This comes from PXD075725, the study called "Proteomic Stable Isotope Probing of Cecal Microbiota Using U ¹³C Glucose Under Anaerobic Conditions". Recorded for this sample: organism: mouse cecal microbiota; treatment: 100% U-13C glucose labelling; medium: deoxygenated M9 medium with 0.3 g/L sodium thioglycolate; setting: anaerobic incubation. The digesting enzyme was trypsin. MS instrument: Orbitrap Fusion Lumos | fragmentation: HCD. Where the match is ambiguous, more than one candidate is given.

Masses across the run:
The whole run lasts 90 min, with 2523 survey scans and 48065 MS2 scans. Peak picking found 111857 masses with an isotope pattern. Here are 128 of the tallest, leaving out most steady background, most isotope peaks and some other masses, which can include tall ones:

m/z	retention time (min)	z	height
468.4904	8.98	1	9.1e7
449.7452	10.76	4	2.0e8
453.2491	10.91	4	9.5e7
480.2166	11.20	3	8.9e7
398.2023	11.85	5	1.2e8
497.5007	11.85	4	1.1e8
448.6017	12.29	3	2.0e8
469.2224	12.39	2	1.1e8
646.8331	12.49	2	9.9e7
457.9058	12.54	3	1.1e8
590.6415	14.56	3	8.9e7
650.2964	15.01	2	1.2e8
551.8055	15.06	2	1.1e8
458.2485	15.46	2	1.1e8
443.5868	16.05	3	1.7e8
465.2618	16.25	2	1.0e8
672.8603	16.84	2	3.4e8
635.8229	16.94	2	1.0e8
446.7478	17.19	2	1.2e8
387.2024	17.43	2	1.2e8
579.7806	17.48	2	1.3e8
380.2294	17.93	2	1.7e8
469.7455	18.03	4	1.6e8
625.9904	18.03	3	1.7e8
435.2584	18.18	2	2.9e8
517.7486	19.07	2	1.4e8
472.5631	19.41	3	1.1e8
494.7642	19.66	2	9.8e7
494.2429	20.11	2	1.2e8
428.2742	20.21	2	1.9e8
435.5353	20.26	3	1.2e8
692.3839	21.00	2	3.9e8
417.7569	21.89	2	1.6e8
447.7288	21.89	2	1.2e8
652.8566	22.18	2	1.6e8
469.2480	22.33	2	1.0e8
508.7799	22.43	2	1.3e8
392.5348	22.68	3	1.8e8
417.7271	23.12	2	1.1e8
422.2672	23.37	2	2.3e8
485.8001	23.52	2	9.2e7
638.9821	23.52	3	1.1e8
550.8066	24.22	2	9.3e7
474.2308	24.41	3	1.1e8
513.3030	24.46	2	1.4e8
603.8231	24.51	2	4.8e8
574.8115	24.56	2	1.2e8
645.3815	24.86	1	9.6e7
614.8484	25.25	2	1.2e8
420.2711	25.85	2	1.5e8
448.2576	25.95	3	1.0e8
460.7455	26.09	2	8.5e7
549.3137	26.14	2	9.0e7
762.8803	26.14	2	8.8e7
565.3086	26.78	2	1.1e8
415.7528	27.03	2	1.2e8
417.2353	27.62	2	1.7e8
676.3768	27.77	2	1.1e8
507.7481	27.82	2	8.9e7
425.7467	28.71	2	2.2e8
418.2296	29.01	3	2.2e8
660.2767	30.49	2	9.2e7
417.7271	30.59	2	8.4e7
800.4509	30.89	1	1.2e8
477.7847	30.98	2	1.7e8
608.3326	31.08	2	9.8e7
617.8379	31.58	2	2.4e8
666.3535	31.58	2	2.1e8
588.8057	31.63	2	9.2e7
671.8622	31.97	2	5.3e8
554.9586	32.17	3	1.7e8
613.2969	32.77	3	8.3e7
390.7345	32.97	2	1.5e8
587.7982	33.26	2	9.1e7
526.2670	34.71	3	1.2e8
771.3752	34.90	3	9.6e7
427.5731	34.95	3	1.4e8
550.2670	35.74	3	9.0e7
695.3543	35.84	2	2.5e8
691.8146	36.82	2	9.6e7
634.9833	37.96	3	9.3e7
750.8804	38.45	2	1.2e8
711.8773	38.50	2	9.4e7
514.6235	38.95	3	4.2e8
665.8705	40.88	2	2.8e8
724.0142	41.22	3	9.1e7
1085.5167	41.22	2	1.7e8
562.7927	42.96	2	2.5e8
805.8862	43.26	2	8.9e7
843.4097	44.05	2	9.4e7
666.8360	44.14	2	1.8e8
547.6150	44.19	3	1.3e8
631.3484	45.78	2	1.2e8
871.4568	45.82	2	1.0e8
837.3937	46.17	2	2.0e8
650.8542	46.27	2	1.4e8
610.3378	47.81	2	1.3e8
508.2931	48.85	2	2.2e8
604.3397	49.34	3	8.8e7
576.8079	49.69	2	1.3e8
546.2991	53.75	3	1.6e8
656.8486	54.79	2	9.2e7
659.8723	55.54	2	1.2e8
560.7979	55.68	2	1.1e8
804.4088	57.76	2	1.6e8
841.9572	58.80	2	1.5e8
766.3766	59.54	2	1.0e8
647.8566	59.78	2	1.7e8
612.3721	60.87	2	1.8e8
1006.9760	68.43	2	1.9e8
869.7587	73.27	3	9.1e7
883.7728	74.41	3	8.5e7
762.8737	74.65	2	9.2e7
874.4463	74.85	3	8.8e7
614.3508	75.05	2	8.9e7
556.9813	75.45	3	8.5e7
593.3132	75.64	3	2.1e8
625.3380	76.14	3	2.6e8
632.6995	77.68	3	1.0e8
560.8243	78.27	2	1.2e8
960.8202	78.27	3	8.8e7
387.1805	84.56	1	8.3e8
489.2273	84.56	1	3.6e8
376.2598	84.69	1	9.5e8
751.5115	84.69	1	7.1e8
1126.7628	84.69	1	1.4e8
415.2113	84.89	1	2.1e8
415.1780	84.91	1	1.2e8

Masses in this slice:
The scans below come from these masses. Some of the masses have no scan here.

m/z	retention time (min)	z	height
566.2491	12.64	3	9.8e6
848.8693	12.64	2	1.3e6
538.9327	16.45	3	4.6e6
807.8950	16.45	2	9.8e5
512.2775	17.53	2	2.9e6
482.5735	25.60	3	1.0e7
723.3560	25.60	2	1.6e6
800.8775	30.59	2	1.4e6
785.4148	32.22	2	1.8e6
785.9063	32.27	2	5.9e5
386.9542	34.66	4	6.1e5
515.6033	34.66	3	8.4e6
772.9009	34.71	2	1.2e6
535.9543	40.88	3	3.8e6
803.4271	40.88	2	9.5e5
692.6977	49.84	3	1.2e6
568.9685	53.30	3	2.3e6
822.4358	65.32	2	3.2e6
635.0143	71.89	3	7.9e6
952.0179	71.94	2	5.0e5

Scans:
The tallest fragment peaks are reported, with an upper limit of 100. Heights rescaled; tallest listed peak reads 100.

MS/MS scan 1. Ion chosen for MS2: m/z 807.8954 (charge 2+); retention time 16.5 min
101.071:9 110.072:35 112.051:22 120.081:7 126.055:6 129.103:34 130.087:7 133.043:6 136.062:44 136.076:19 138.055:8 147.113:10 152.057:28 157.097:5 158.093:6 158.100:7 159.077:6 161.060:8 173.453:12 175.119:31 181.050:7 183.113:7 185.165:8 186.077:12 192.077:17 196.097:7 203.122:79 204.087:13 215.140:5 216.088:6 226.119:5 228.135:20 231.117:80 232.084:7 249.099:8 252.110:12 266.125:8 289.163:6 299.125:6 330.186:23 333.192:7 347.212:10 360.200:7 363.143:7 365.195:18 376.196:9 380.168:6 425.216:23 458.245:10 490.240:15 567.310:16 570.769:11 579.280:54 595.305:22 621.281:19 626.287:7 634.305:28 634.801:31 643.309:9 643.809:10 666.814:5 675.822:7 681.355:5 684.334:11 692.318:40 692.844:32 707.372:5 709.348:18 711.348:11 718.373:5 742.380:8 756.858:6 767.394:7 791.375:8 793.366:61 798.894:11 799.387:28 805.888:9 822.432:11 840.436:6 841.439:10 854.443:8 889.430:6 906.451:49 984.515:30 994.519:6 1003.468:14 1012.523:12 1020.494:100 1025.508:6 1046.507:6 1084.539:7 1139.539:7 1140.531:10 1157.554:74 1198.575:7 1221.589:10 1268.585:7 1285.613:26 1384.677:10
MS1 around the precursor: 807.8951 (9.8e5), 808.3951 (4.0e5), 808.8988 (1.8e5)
Matches:
  MVVQHNLTAM[Oxidation]NANR - fairly high
Explained peaks: 1020.49 = y9, 231.12 = b2, 203.12 = a2, 1157.55 = y10, 793.37 = y7, 579.28 = y10 2+, 906.45 = y8, 692.32 = y6, 110.07 = imm(H), 692.84 = y12 2+, 175.12 = y1, 634.80 = y11-NH3 2+, 799.39 = parent-NH3 2+, 634.31 = y11-H2O 2+, 1285.61 = y11, 330.19 = b3, 595.31 = b5, 228.14 = VQ internal, 621.28 = y5, 365.20 = VQH internal, 709.35 = b6, 567.31 = a5, 1003.47 = y9-NH3, 252.11 = HN internal, 570.77 = y10-NH3 2+, 798.89 = parent-H2O 2+, 684.33 = y12-NH3 2+, 822.43 = b7, 1140.53 = y10-NH3, 1384.68 = y12, 643.81 = y11 2+ iso1, 458.25 = b4, 101.07 = imm(Q), 643.31 = y11 2+, 266.13 = QH internal, 742.38 = y13 2+, 360.20 = y3, 1268.59 = y11-NH3, 1139.54 = y10-H2O, 994.52 = b9, 289.16 = y2, 158.09 = y1-NH3, 380.17 = QHN internal, 889.43 = y8-NH3, 215.14 = LT internal, 681.36 = a6

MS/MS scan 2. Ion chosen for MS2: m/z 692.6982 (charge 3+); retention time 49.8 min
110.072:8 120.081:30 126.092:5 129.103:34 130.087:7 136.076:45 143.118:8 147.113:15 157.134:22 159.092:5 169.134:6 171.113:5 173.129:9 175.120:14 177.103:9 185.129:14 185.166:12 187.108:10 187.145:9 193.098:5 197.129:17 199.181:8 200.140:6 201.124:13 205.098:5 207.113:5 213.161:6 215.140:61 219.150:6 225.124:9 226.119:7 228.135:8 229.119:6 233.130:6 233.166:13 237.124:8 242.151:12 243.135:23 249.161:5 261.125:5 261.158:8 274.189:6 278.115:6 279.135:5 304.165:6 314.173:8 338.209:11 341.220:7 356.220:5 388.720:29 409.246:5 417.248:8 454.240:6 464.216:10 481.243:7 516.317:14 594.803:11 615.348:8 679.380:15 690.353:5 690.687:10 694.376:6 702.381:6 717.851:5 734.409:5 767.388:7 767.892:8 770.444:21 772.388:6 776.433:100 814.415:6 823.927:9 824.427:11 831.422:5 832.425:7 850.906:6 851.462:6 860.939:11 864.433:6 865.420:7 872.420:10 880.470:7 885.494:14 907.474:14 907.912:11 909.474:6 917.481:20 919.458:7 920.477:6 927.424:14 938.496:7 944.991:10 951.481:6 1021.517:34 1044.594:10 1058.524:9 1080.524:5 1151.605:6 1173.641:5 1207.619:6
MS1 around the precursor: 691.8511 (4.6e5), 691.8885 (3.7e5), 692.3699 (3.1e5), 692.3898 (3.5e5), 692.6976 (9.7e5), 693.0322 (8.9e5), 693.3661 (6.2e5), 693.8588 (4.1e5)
Matches:
  EIIADKAQSVNMPYVIER - high
Explained peaks: 776.43 = y6, 215.14 = a2, 136.08 = imm(Y), 1021.52 = y8, 388.72 = y6 2+, 243.14 = b2, 157.13 = IA-CO internal, 917.48 = y16 2+, 679.38 = y5, 185.13 = IA internal, 516.32 = y4, 907.47 = y7, 175.12 = y1, 185.17 = VI-CO internal, 338.21 = b3-H2O, 860.94 = y15 2+, 187.11 = SV internal, 225.12 = b2-H2O, 417.25 = y3, 938.50 = b9-H2O, 233.13 = PY-CO internal, 304.17 = y2, 1207.62 = y10, 851.46 = b8-H2O, 1151.61 = b11-H2O, 200.14 = KA internal, 454.24 = y7 2+, 213.16 = VI internal, 690.35 = b13-H2O 2+, 261.13 = PY internal, 356.22 = b3, 409.25 = b4-H2O

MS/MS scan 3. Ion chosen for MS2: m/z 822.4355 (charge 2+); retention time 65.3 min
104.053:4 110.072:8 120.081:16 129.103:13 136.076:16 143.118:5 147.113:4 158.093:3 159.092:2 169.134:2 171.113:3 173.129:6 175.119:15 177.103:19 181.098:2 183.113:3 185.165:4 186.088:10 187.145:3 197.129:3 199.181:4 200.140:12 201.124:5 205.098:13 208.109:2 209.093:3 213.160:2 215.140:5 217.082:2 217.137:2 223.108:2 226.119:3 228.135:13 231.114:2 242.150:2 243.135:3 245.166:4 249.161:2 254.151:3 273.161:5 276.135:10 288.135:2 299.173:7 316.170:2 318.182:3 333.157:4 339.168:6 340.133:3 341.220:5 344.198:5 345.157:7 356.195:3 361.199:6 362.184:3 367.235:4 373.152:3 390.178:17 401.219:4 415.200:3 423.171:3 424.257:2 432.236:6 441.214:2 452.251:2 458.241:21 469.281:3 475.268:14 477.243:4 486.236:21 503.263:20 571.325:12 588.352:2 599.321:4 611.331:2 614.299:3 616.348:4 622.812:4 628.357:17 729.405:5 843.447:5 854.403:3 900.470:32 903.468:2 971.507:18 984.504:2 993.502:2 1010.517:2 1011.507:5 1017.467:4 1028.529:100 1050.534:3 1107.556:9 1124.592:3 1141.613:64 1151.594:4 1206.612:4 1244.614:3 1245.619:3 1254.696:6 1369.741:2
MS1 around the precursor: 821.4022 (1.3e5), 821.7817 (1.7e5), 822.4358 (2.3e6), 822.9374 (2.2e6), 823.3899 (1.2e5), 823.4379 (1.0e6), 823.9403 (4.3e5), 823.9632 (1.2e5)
Matches:
  GFANIIGAGNTPVAWR - high
Explained peaks: 1028.53 = y10, 1141.61 = y11, 900.47 = y8, 486.24 = b5-NH3, 503.26 = b5, 177.10 = a2, 971.51 = y9, 390.18 = b4, 628.36 = y5, 120.08 = imm(F), 175.12 = y1, 475.27 = a5, 228.14 = NI internal, 205.10 = b2, 200.14 = NI-CO internal, 276.14 = b3, 186.09 = AN internal, 299.17 = ANI internal, 432.24 = y3, 1254.70 = y12, 361.20 = y2, 1011.51 = y10-NH3, 341.22 = NII internal, 843.45 = y7, 729.41 = y6, 143.12 = IG-CO internal, 616.35 = b6, 599.32 = b6-NH3, 333.16 = FAN internal, 197.13 = PV internal, 1124.59 = y11-NH3, 158.09 = y1-NH3, 362.18 = a4, 171.11 = IG internal, 373.15 = b4-NH3, 159.09 = imm(W), 242.15 = IGA internal, 1010.52 = y10-H2O, 169.13 = PV-CO internal, 611.33 = y5-NH3, 588.35 = a6

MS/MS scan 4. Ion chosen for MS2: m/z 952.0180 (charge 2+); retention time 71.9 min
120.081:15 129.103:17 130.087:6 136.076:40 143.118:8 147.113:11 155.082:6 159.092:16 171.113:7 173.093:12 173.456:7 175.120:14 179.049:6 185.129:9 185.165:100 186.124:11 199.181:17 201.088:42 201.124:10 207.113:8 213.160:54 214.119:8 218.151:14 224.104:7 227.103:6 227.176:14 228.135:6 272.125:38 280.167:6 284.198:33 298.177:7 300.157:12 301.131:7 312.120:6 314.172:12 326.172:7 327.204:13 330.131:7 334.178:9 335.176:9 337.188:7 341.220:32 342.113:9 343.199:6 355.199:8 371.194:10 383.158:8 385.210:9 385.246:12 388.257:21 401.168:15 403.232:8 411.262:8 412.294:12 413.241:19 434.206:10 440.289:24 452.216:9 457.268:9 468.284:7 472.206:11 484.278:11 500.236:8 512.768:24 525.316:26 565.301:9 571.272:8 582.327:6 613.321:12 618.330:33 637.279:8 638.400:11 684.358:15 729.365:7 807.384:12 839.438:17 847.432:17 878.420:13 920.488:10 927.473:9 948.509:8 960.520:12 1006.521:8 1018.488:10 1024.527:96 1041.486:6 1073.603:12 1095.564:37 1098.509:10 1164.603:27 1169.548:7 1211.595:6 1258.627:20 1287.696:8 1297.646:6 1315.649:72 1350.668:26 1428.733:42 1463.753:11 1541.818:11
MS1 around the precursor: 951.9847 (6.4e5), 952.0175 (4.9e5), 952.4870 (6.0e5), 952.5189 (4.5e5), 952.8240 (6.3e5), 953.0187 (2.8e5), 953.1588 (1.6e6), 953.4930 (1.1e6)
Matches:
  LLNVIGEPIDHLADLDR - fairly high
Explained peaks: 341.22 = b3, 1164.60 = y10, 1350.67 = y12, 440.29 = b4, 199.18 = a2, 839.44 = y7, 175.12 = y1, 227.18 = b2, 412.29 = a4, 1463.75 = y13, 403.23 = y3
Probably co-isolated: GGWTDVDVIITQPSVMGK, 2+, precursor 951.98. Ions: 147.11 = y1, 301.13 = b3, 335.18 = y3, 618.33 = y6, 847.43 = y8, 960.52 = y9, 1073.60 = y10, 1287.70 = y12

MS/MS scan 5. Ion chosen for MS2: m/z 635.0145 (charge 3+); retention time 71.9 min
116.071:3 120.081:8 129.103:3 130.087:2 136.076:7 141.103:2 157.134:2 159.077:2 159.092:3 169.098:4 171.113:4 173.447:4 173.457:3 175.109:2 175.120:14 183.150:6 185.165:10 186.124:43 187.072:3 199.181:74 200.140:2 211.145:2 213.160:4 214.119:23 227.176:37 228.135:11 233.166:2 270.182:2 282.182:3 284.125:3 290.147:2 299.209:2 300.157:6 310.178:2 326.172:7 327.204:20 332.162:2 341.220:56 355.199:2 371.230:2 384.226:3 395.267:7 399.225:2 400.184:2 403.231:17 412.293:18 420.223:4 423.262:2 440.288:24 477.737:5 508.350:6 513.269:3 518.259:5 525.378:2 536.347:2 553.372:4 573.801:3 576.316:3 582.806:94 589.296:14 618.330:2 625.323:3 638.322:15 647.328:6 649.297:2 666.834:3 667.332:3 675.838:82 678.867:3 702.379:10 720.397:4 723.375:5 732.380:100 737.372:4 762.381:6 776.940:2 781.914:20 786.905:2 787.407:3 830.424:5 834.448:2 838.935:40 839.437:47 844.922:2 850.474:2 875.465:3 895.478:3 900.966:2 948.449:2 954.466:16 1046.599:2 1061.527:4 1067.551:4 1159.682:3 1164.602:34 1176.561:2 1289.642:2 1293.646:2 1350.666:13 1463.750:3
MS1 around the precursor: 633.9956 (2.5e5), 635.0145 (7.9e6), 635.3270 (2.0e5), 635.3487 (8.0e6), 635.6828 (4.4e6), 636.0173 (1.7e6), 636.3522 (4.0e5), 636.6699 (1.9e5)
The same neutral mass as scan 4, in a different charge state and at about the same time. Shared peaks include that scan's b3, b4, y1, y3, y7, y10, y12 and y13.
Matches:
  LLNVIGEPIDHLADLDR - high
Explained peaks: 732.38 = y13 2+, 582.81 = y10 2+, 675.84 = y12 2+, 199.18 = a2, 341.22 = b3, 839.44 = y7, 186.12 = NV-CO internal, 838.94 = y15 2+, 227.18 = b2, 1164.60 = y10, 440.29 = b4, 214.12 = NV internal, 327.20 = LNV internal, 781.91 = y14 2+, 412.29 = a4, 403.23 = y3, 954.47 = y8, 638.32 = y11-H2O 2+, 589.30 = y5, 175.12 = y1, 1350.67 = y12, 228.14 = LN internal, 702.38 = y6, 185.17 = VI-CO internal, 326.17 = PID internal, 300.16 = IGE internal, 647.33 = y11 2+, 183.15 = PI-CO internal, 723.38 = y13-H2O 2+, 477.74 = y8 2+, 518.26 = y4, 830.42 = y15-NH3 2+, 420.22 = y7 2+, 1067.55 = y9, 553.37 = b5, 213.16 = VI internal, 171.11 = IG internal, 667.33 = y12-H2O 2+ iso1, 666.83 = y12-H2O 2+, 895.48 = y16 2+, 384.23 = NVIG internal, 187.07 = GE internal, 1463.75 = y13, 284.13 = GEP internal, 573.80 = y10-H2O 2+, 576.32 = PIDHL internal, 290.15 = y2, 159.08 = GE-CO internal, 270.18 = VIG internal, 423.26 = b4-NH3, 1293.65 = y11, 1046.60 = b10-H2O, 536.35 = b5-NH3, 211.15 = PI internal, 200.14 = LN-CO internal, 399.23 = VIGE internal, 525.38 = a5

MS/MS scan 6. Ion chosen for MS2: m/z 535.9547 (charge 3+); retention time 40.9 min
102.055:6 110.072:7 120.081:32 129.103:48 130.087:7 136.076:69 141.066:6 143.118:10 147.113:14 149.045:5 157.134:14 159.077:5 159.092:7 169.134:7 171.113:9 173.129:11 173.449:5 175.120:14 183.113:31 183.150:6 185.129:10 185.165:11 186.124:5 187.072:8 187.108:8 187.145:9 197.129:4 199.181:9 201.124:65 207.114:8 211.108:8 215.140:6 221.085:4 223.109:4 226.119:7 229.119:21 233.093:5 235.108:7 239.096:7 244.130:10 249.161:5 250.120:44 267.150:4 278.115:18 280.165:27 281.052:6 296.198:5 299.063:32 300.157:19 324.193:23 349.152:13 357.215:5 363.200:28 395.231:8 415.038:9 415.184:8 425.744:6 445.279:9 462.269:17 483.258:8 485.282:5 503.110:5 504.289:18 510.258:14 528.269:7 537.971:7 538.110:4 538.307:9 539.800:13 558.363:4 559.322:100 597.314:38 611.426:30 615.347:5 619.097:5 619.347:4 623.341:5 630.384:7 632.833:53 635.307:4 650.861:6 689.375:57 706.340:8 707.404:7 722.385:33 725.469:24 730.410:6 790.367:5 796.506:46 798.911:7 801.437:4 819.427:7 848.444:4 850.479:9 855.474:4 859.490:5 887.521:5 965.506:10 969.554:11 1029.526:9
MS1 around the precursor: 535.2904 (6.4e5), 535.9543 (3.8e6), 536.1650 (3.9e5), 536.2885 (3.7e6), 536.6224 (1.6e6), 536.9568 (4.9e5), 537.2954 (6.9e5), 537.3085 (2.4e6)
Matches:
  EVLADLDKYPVSTR - high
Explained peaks: 559.32 = y5, 136.08 = imm(Y), 201.12 = a2, 689.38 = y12 2+, 632.83 = y11 2+, 597.31 = y10 2+, 722.39 = y6, 363.20 = y3, 280.17 = y5 2+, 324.19 = b3-H2O, 229.12 = b2, 300.16 = LAD internal, 462.27 = y4, 510.26 = b5-H2O, 175.12 = y1, 157.13 = LA-CO internal, 539.80 = y9 2+, 244.13 = DK internal, 185.13 = LA internal, 965.51 = y8, 850.48 = y7, 1029.53 = b9-H2O, 415.18 = ADLD internal, 211.11 = b2-H2O, 187.07 = AD internal, 187.11 = VS internal, 483.26 = y8 2+, 395.23 = b4-H2O, 169.13 = PV-CO internal, 528.27 = b5, 102.06 = a1, 425.74 = y7 2+, 357.22 = LDK internal, 159.08 = AD-CO internal, 623.34 = b6-H2O, 197.13 = PV internal

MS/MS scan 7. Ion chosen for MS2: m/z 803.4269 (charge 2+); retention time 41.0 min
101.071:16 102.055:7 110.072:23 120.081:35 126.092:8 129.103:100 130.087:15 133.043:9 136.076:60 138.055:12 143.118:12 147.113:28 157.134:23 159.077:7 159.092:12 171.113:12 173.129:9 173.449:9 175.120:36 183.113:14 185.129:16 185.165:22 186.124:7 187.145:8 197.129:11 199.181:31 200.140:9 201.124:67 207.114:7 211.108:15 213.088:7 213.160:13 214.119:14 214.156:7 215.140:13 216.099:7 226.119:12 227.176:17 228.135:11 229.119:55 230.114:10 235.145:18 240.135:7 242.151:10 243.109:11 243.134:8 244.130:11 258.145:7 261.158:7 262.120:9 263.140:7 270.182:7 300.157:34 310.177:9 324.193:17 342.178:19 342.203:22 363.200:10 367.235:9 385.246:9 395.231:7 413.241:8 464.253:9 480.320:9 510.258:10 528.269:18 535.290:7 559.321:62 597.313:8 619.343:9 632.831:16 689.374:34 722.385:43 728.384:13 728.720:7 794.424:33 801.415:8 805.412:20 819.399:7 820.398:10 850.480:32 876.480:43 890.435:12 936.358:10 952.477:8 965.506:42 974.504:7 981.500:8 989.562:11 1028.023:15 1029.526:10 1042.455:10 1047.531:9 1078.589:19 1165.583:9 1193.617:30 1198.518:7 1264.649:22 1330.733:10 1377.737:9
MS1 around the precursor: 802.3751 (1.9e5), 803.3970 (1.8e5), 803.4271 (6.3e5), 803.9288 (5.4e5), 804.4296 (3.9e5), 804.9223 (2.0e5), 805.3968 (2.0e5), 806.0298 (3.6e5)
Same neutral mass as scan 6, in a different charge state and at about the same time. Shared peaks include that scan's y3, y5, y6, y7, y8, y10 2+, y11 2+ and y12 2+.
Matches:
  EVLADLDKYPVSTR - high
Explained peaks: 201.12 = a2, 559.32 = y5, 136.08 = imm(Y), 229.12 = b2, 722.39 = y6, 965.51 = y8, 175.12 = y1, 300.16 = LAD internal, 689.37 = y12 2+, 794.42 = parent-H2O 2+, 850.48 = y7, 1193.62 = y10, 157.13 = LA-CO internal, 342.20 = b3, 185.17 = VL-CO internal, 1264.65 = y11, 1078.59 = y9, 528.27 = b5, 324.19 = b3-H2O, 185.13 = LA internal, 632.83 = y11 2+, 211.11 = b2-H2O, 213.16 = VL internal, 197.13 = PV internal, 244.13 = DK internal, 510.26 = b5-H2O, 363.20 = y3, 1029.53 = b9-H2O, 1047.53 = b9, 385.25 = a4, 1377.74 = y12, 597.31 = y10 2+, 413.24 = b4, 102.06 = a1, 395.23 = b4-H2O

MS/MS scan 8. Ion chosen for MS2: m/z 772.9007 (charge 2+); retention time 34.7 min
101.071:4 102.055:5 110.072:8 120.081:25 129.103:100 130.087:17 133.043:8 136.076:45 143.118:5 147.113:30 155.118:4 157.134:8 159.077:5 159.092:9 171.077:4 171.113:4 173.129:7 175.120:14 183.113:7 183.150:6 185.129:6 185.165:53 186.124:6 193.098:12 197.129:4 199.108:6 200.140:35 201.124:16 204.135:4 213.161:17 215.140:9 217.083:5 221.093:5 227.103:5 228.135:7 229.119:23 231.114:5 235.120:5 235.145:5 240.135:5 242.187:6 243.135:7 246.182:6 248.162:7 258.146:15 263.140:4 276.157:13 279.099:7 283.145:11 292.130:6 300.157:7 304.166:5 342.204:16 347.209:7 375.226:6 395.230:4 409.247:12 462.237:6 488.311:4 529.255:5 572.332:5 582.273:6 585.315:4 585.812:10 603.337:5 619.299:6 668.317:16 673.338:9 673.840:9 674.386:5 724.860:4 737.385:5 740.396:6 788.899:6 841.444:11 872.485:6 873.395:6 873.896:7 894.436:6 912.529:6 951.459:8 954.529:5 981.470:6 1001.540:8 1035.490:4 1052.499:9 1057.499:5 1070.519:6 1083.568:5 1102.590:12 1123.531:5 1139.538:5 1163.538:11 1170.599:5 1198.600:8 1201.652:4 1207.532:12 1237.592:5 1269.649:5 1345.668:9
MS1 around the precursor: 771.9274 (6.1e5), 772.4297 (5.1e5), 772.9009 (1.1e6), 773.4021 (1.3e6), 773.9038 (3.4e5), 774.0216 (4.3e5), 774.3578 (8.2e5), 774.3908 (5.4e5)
Matches:
  AKFDELTHDLVEK - high
Explained peaks: 129.10 = y1-H2O, 200.14 = b2, 147.11 = y1, 120.08 = imm(F), 130.09 = y1-NH3, 342.20 = LVE internal, 258.15 = y2-H2O, 276.16 = y2, 841.44 = y7, 1345.67 = y11, 673.84 = y11 2+ iso1, 673.34 = y11 2+, 1198.60 = y10, 110.07 = imm(H), 183.11 = b2-NH3, 347.21 = b3, 740.40 = y6, 375.23 = y3, 462.24 = b4, 603.34 = y5, 529.26 = b9 2+, 954.53 = y8, 102.06 = imm(E), 1057.50 = b9, 1269.65 = b11, 737.39 = y12 2+, 1083.57 = y9, 488.31 = y4

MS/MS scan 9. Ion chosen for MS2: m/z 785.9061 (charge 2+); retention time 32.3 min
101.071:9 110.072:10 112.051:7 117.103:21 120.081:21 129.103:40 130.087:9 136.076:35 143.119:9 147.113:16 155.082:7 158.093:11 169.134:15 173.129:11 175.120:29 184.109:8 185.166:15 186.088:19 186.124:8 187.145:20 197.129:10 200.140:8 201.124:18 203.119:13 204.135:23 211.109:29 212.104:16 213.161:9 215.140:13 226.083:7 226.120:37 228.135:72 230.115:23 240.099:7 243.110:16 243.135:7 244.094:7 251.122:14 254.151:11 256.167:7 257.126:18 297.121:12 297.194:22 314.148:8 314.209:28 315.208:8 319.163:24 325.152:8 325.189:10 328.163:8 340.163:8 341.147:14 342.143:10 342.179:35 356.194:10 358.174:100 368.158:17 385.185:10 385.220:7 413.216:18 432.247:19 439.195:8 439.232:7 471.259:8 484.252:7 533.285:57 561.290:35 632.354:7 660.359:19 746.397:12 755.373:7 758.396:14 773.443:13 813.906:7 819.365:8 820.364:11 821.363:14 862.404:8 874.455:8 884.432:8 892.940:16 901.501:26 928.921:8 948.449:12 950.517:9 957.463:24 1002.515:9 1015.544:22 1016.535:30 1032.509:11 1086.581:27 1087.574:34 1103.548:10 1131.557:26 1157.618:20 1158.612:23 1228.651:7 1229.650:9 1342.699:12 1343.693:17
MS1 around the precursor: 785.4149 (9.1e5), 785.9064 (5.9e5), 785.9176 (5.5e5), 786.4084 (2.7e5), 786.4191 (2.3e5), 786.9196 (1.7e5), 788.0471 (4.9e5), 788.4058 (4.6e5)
Matches:
  VQNAAAN[Deamidated]GALVEIDGK - high
Explained peaks: 228.14 = b2, 129.10 = y1-H2O, 561.29 = y5, 342.18 = b3, 1087.57 = y11, 1016.54 = y10, 211.11 = b2-NH3, 901.50 = y9, 319.16 = y3, 1158.61 = y12, 204.14 = y2, 660.36 = y6, 432.25 = y4, 413.22 = b4, 257.13 = NAA internal, 1343.69 = y14, 147.11 = y1, 773.44 = y7, 385.19 = QNAA internal, 130.09 = y1-NH3, 1229.65 = y13, 101.07 = imm(Q), 186.12 = y2-H2O, 325.15 = b3-NH3, 314.15 = QNA internal, 200.14 = a2, 328.16 = NAAA internal, 244.09 = AN[Deamidated]G internal, 385.22 = a4, 484.25 = b5

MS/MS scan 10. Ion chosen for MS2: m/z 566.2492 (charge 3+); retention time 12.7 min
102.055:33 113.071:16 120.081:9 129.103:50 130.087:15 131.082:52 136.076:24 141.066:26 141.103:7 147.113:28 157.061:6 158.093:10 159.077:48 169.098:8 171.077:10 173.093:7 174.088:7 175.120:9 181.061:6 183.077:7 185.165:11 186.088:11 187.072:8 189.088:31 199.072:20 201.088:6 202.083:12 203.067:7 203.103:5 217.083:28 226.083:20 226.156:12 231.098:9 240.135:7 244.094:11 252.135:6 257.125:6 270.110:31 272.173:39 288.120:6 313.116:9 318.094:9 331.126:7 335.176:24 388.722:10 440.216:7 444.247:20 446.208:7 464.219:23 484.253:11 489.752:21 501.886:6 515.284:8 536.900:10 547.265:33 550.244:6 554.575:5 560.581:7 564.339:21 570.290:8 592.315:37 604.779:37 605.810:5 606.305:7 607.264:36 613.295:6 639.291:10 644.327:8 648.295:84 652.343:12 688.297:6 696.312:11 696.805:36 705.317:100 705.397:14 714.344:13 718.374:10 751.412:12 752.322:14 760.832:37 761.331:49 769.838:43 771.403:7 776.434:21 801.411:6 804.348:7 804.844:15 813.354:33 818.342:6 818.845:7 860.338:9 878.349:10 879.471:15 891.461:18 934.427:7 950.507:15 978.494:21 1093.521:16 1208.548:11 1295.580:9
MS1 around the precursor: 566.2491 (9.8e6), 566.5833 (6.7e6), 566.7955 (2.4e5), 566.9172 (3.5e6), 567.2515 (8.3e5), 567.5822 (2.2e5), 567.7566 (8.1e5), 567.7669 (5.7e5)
Matches:
  ASENSDDSDAIKEGMK - high
Explained peaks: 705.32 = y13 2+, 648.30 = y12 2+, 131.08 = a2, 129.10 = y1-H2O, 761.33 = y14-NH3 2+, 159.08 = b2, 769.84 = y14 2+, 592.32 = y5, 604.78 = y11 2+, 760.83 = y14-H2O 2+, 696.81 = y13-NH3 2+, 813.35 = y15 2+, 102.06 = imm(E), 547.27 = y10 2+, 189.09 = SE-CO internal, 270.11 = b3-H2O, 217.08 = SE internal, 147.11 = y1, 141.07 = b2-H2O, 335.18 = y3, 464.22 = y4, 489.75 = y9 2+, 978.49 = y9, 776.43 = y7, 199.07 = SE-H2O internal, 226.08 = EN-H2O internal, 891.46 = y8, 1093.52 = y10, 130.09 = y1-NH3, 804.84 = y15-NH3 2+, 705.40 = y6, 202.08 = NS internal, 1208.55 = y11, 244.09 = EN internal, 696.31 = y13-H2O 2+, 639.29 = y12-H2O 2+, 388.72 = y7 2+, 313.12 = SEN-H2O internal, 318.09 = SDD internal, 1295.58 = y12, 187.07 = DA internal, 331.13 = SEN internal, 203.07 = SD internal, 804.35 = y15-H2O 2+, 446.21 = y4-H2O, 174.09 = NS-CO internal, 560.58 = parent-NH3 3+, 288.12 = b3

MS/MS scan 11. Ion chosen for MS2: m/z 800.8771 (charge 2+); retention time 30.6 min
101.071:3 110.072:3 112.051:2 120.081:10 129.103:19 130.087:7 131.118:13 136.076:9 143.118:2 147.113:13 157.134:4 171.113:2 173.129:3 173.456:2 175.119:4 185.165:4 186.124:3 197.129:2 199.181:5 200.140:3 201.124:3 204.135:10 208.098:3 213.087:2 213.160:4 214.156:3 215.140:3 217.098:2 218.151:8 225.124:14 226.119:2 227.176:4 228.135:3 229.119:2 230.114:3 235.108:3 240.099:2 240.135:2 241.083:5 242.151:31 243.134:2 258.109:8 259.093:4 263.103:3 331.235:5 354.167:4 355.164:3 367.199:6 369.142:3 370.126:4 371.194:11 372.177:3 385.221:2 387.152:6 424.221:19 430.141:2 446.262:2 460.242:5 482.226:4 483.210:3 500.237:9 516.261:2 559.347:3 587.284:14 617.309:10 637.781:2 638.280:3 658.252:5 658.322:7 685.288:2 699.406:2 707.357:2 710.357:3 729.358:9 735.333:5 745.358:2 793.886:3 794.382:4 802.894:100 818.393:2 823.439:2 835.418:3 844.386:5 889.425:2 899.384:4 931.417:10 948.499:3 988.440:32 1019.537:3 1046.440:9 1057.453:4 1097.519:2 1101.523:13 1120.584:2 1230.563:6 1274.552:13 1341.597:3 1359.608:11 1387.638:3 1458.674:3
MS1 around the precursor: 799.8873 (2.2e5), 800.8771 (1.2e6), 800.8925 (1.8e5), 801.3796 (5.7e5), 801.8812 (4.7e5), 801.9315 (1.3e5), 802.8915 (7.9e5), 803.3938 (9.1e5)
Matches:
  IQEELGSDAAYGYGK - high
Explained peaks: 988.44 = y10, 242.15 = b2, 424.22 = y4, 129.10 = y1-H2O, 587.28 = y5, 225.12 = b2-NH3, 147.11 = y1, 1101.52 = y11, 371.19 = b3, 1359.61 = y13, 931.42 = y9, 204.14 = y2, 500.24 = b4, 729.36 = y7, 136.08 = imm(Y), 258.11 = DAA internal, 130.09 = y1-NH3, 658.32 = y6, 387.15 = QEE internal, 1230.56 = y12, 367.20 = y3, 844.39 = y8, 735.33 = y14-H2O 2+, 354.17 = b3-NH3, 482.23 = b4-H2O, 186.12 = y2-H2O, 483.21 = b4-NH3, 372.18 = EEL internal, 1341.60 = y13-H2O, 101.07 = imm(Q), 369.14 = QEE-H2O internal, 214.16 = a2

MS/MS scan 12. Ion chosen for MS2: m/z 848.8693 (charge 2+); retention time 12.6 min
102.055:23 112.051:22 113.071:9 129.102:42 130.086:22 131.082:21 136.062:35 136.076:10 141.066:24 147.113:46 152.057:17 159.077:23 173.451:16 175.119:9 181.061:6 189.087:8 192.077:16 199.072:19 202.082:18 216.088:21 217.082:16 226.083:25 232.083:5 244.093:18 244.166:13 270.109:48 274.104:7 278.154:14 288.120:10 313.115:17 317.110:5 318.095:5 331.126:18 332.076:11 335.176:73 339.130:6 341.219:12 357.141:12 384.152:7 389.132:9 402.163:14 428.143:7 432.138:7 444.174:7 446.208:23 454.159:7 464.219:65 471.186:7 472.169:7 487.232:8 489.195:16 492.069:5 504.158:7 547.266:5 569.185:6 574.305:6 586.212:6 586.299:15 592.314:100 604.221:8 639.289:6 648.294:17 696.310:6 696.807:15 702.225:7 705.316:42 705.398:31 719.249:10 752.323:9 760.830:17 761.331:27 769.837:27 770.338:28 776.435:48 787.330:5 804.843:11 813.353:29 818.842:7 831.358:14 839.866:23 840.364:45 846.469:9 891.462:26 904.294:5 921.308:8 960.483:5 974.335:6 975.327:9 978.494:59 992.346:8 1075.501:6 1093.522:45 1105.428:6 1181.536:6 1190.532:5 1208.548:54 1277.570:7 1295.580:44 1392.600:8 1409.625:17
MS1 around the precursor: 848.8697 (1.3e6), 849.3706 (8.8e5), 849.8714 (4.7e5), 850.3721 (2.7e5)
Same neutral mass as scan 10, in a different charge state and at about the same time. Recurring here: that scan's y10, y10 2+, y11, y12, y12 2+, y13 2+, y14 2+ and y15 2+.
Matches:
  ASENSDDSDAIKEGMK - high
Explained peaks: 592.31 = y5, 335.18 = y3, 464.22 = y4, 978.49 = y9, 1208.55 = y11, 776.44 = y7, 270.11 = b3-H2O, 147.11 = y1, 840.36 = parent-NH3 2+, 1093.52 = y10, 1295.58 = y12, 705.32 = y13 2+, 129.10 = y1-H2O, 705.40 = y6, 813.35 = y15 2+, 770.34 = y14 2+ iso1, 761.33 = y14-NH3 2+, 769.84 = y14 2+, 891.46 = y8, 226.08 = EN-H2O internal, 141.07 = b2-H2O, 102.06 = imm(E), 839.87 = parent-H2O 2+, 446.21 = y4-H2O, 159.08 = b2, 130.09 = y1-NH3, 131.08 = a2, 199.07 = SE-H2O internal, 202.08 = NS internal, 244.09 = EN internal, 331.13 = SEN internal, 648.29 = y12 2+, 313.12 = SEN-H2O internal, 760.83 = y14-H2O 2+, 1409.63 = y13, 217.08 = SE internal, 489.20 = b5, 696.81 = y13-NH3 2+, 278.15 = y2, 402.16 = b4, 804.84 = y15-NH3 2+, 719.25 = b7, 288.12 = b3, 389.13 = DSDA internal, 975.33 = b10-NH3, 992.35 = b10, 604.22 = b6, 189.09 = SE-CO internal, 1392.60 = y13-NH3, 921.31 = b9, 702.23 = b7-NH3, 384.15 = b4-H2O, 432.14 = NSDD internal, 274.10 = SDA internal, 471.19 = b5-H2O, 472.17 = b5-NH3, 1277.57 = y12-H2O, 1105.43 = b11, 696.31 = y13-H2O 2+, 1075.50 = y10-H2O, 974.34 = b10-H2O, 639.29 = y12-H2O 2+, 586.21 = b6-H2O, 574.31 = y5-H2O, 1190.53 = y11-H2O, 317.11 = NSD internal, 318.10 = SDD internal, 960.48 = y9-H2O, 547.27 = y10 2+

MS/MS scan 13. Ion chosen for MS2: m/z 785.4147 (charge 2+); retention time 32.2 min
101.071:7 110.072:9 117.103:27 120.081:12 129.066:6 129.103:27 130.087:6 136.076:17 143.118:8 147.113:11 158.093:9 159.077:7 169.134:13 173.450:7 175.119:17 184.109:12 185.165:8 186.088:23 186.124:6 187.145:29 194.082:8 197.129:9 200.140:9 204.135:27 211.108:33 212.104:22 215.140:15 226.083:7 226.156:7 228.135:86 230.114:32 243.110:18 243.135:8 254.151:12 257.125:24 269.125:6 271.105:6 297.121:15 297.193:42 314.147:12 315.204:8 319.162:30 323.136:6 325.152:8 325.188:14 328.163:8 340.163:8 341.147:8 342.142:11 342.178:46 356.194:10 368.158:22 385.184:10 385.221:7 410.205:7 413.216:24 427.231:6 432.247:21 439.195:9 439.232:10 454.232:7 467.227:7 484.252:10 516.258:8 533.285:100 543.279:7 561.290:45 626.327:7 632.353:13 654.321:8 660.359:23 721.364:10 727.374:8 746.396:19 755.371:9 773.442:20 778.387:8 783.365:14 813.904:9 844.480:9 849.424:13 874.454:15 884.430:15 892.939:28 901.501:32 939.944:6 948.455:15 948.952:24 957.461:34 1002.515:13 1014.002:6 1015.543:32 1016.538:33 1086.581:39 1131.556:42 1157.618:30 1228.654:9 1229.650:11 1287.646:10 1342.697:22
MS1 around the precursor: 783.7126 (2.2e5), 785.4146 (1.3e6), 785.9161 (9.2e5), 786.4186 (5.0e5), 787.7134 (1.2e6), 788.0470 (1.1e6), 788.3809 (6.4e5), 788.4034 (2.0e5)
Relative to scan 9, this peptide measures about 0.98 Da lighter. The peaks in common include that scan's y1, y2, y3, y4, y5, y6, y7 and y9. Moved by the same mass: that scan's y10 to 1015.54, y11 to 1086.58, y12 to 1157.62, y13 to 1228.65, y14 to 1342.70.
Matches:
  VQNAAANGALVEIDGK - high
Explained peaks: 228.14 = b2, 342.18 = b3, 561.29 = y5, 1086.58 = y11, 1016.54 = y10 iso1, 211.11 = b2-NH3, 901.50 = y9, 1015.54 = y10, 319.16 = y3, 1157.62 = y12, 129.10 = y1-H2O, 204.14 = y2, 413.22 = b4, 257.13 = NAA internal, 660.36 = y6, 1342.70 = y14, 432.25 = y4, 773.44 = y7, 243.11 = ANG internal, 314.15 = QNA internal, 147.11 = y1, 1229.65 = y13 iso1, 356.19 = NGAL internal, 385.18 = QNAA internal, 484.25 = b5, 1228.65 = y13, 200.14 = a2, 844.48 = y8, 328.16 = NAAA internal, 727.37 = y15-NH3 2+, 325.15 = b3-NH3, 101.07 = imm(Q), 543.28 = y5-H2O, 385.22 = a4, 467.23 = b5-NH3, 130.09 = y1-NH3, 186.12 = y2-H2O

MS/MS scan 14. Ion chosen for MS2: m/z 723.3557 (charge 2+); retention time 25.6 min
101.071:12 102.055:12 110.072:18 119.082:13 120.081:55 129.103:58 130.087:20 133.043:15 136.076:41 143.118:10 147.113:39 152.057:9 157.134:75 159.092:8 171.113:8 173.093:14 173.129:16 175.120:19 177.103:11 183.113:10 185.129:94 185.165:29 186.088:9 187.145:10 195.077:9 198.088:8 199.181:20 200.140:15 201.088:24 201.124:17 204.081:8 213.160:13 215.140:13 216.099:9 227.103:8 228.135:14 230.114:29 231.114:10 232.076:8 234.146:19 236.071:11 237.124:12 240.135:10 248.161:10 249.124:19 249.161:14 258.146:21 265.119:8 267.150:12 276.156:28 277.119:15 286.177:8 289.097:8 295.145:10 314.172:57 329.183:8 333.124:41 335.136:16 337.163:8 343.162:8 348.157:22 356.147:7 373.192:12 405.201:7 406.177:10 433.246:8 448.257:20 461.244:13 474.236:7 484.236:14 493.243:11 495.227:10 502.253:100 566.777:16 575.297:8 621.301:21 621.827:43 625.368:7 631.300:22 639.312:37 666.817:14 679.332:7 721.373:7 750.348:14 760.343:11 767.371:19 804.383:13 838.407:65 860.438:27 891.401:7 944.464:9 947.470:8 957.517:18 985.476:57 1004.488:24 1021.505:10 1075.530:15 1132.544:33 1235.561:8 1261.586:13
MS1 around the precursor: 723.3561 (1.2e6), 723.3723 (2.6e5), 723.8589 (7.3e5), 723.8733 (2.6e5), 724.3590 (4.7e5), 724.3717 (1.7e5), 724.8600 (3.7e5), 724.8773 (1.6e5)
Matches:
  IAEFFAQHPEEK - high
Explained peaks: 502.25 = y4, 185.13 = b2, 157.13 = a2, 838.41 = y7, 129.10 = y1-H2O, 314.17 = b3, 985.48 = y8, 120.08 = imm(F), 147.11 = y1, 639.31 = y5, 1132.54 = y9, 276.16 = y2, 201.09 = AE internal, 348.16 = AEF internal, 631.30 = y10 2+, 258.15 = y2-H2O, 621.30 = y5-H2O, 130.09 = y1-NH3, 767.37 = y6, 249.12 = EF-CO internal, 110.07 = imm(H), 566.78 = y9 2+, 277.12 = EF internal, 666.82 = y11 2+, 173.09 = AE-CO internal, 750.35 = y6-NH3, 1261.59 = y10, 461.24 = b4, 267.15 = FF-CO internal, 101.07 = imm(Q), 102.06 = imm(E), 493.24 = y8 2+, 495.23 = AEFF internal, 295.15 = FF internal, 944.46 = b8, 227.10 = PE internal, 337.16 = AQH internal, 286.18 = a3, 433.25 = a4, 356.15 = PEE internal, 405.20 = y3

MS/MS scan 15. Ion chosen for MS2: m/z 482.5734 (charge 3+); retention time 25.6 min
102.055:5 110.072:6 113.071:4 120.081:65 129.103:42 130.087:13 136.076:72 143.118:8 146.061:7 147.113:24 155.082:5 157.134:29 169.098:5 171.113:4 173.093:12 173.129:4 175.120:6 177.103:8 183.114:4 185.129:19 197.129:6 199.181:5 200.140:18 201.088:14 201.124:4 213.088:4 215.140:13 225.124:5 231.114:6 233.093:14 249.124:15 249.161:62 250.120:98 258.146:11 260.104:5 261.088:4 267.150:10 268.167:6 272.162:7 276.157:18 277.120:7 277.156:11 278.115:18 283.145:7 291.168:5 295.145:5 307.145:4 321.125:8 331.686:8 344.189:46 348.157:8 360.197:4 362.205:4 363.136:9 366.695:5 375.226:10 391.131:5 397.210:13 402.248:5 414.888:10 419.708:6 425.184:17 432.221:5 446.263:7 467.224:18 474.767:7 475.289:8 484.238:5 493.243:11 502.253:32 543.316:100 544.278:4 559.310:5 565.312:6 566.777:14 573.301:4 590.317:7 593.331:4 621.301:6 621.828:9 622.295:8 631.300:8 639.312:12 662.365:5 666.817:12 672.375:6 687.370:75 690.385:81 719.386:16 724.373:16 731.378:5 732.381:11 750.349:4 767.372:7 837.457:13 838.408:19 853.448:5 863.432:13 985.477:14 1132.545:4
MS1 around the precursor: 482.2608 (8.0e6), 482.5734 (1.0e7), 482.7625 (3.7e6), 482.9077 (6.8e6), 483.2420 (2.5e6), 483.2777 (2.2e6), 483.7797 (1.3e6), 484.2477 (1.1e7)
The same neutral mass as scan 14, in a different charge state and at about the same time. The peaks in common include that scan's y6, y7, y8, y8 2+, y9, y9 2+, y10 2+ and y11 2+.
Matches:
  IAEFFAQHPEEK - high
Explained peaks: 120.08 = imm(F), 129.10 = y1-H2O, 502.25 = y4, 157.13 = a2, 147.11 = y1, 185.13 = b2, 838.41 = y7, 276.16 = y2, 566.78 = y9 2+, 985.48 = y8, 130.09 = y1-NH3, 666.82 = y11 2+, 639.31 = y5, 258.15 = y2-H2O, 493.24 = y8 2+, 348.16 = AEF internal, 631.30 = y10 2+, 767.37 = y6, 621.30 = y5-H2O, 110.07 = imm(H), 419.71 = y7 2+, 484.24 = y4-H2O, 102.06 = imm(E), 1132.55 = y9, 750.35 = y6-NH3

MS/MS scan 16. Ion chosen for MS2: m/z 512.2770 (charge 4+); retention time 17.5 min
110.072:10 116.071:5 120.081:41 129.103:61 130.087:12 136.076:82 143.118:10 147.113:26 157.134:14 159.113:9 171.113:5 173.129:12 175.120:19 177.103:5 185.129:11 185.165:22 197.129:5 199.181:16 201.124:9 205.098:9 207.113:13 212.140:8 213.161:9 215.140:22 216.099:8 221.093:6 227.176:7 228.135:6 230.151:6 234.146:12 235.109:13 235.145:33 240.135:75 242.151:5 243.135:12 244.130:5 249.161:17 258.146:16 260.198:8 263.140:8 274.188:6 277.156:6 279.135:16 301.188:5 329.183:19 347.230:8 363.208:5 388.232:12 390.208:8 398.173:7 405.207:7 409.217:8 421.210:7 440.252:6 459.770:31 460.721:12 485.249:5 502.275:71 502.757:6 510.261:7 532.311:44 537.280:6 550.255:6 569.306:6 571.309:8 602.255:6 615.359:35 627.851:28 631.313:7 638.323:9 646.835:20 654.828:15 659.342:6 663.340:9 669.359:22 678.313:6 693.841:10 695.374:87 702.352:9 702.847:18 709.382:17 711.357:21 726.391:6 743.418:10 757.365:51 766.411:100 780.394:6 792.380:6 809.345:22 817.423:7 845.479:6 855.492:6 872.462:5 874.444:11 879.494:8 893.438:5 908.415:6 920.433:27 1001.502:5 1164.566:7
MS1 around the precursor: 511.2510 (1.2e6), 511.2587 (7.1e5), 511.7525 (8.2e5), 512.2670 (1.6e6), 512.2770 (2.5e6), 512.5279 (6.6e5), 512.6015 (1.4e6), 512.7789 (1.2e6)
Matches: no reliable match

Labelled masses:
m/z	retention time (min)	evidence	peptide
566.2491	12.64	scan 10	ASENSDDSDAIKEGMK
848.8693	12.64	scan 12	ASENSDDSDAIKEGMK
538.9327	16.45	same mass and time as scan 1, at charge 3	MVVQHNLTAM[Oxidation]NANR
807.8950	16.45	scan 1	MVVQHNLTAM[Oxidation]NANR
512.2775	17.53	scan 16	unlabelled
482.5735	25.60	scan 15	IAEFFAQHPEEK
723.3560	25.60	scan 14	IAEFFAQHPEEK
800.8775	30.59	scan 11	IQEELGSDAAYGYGK
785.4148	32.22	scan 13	VQNAAANGALVEIDGK
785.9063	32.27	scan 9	VQNAAAN[Deamidated]GALVEIDGK
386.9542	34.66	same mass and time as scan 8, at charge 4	AKFDELTHDLVEK
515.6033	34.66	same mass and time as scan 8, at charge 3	AKFDELTHDLVEK
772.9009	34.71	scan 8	AKFDELTHDLVEK
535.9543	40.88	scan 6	EVLADLDKYPVSTR
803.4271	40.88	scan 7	EVLADLDKYPVSTR
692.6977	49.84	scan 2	EIIADKAQSVNMPYVIER
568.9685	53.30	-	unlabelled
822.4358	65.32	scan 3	GFANIIGAGNTPVAWR
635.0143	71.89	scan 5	LLNVIGEPIDHLADLDR
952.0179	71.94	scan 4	LLNVIGEPIDHLADLDR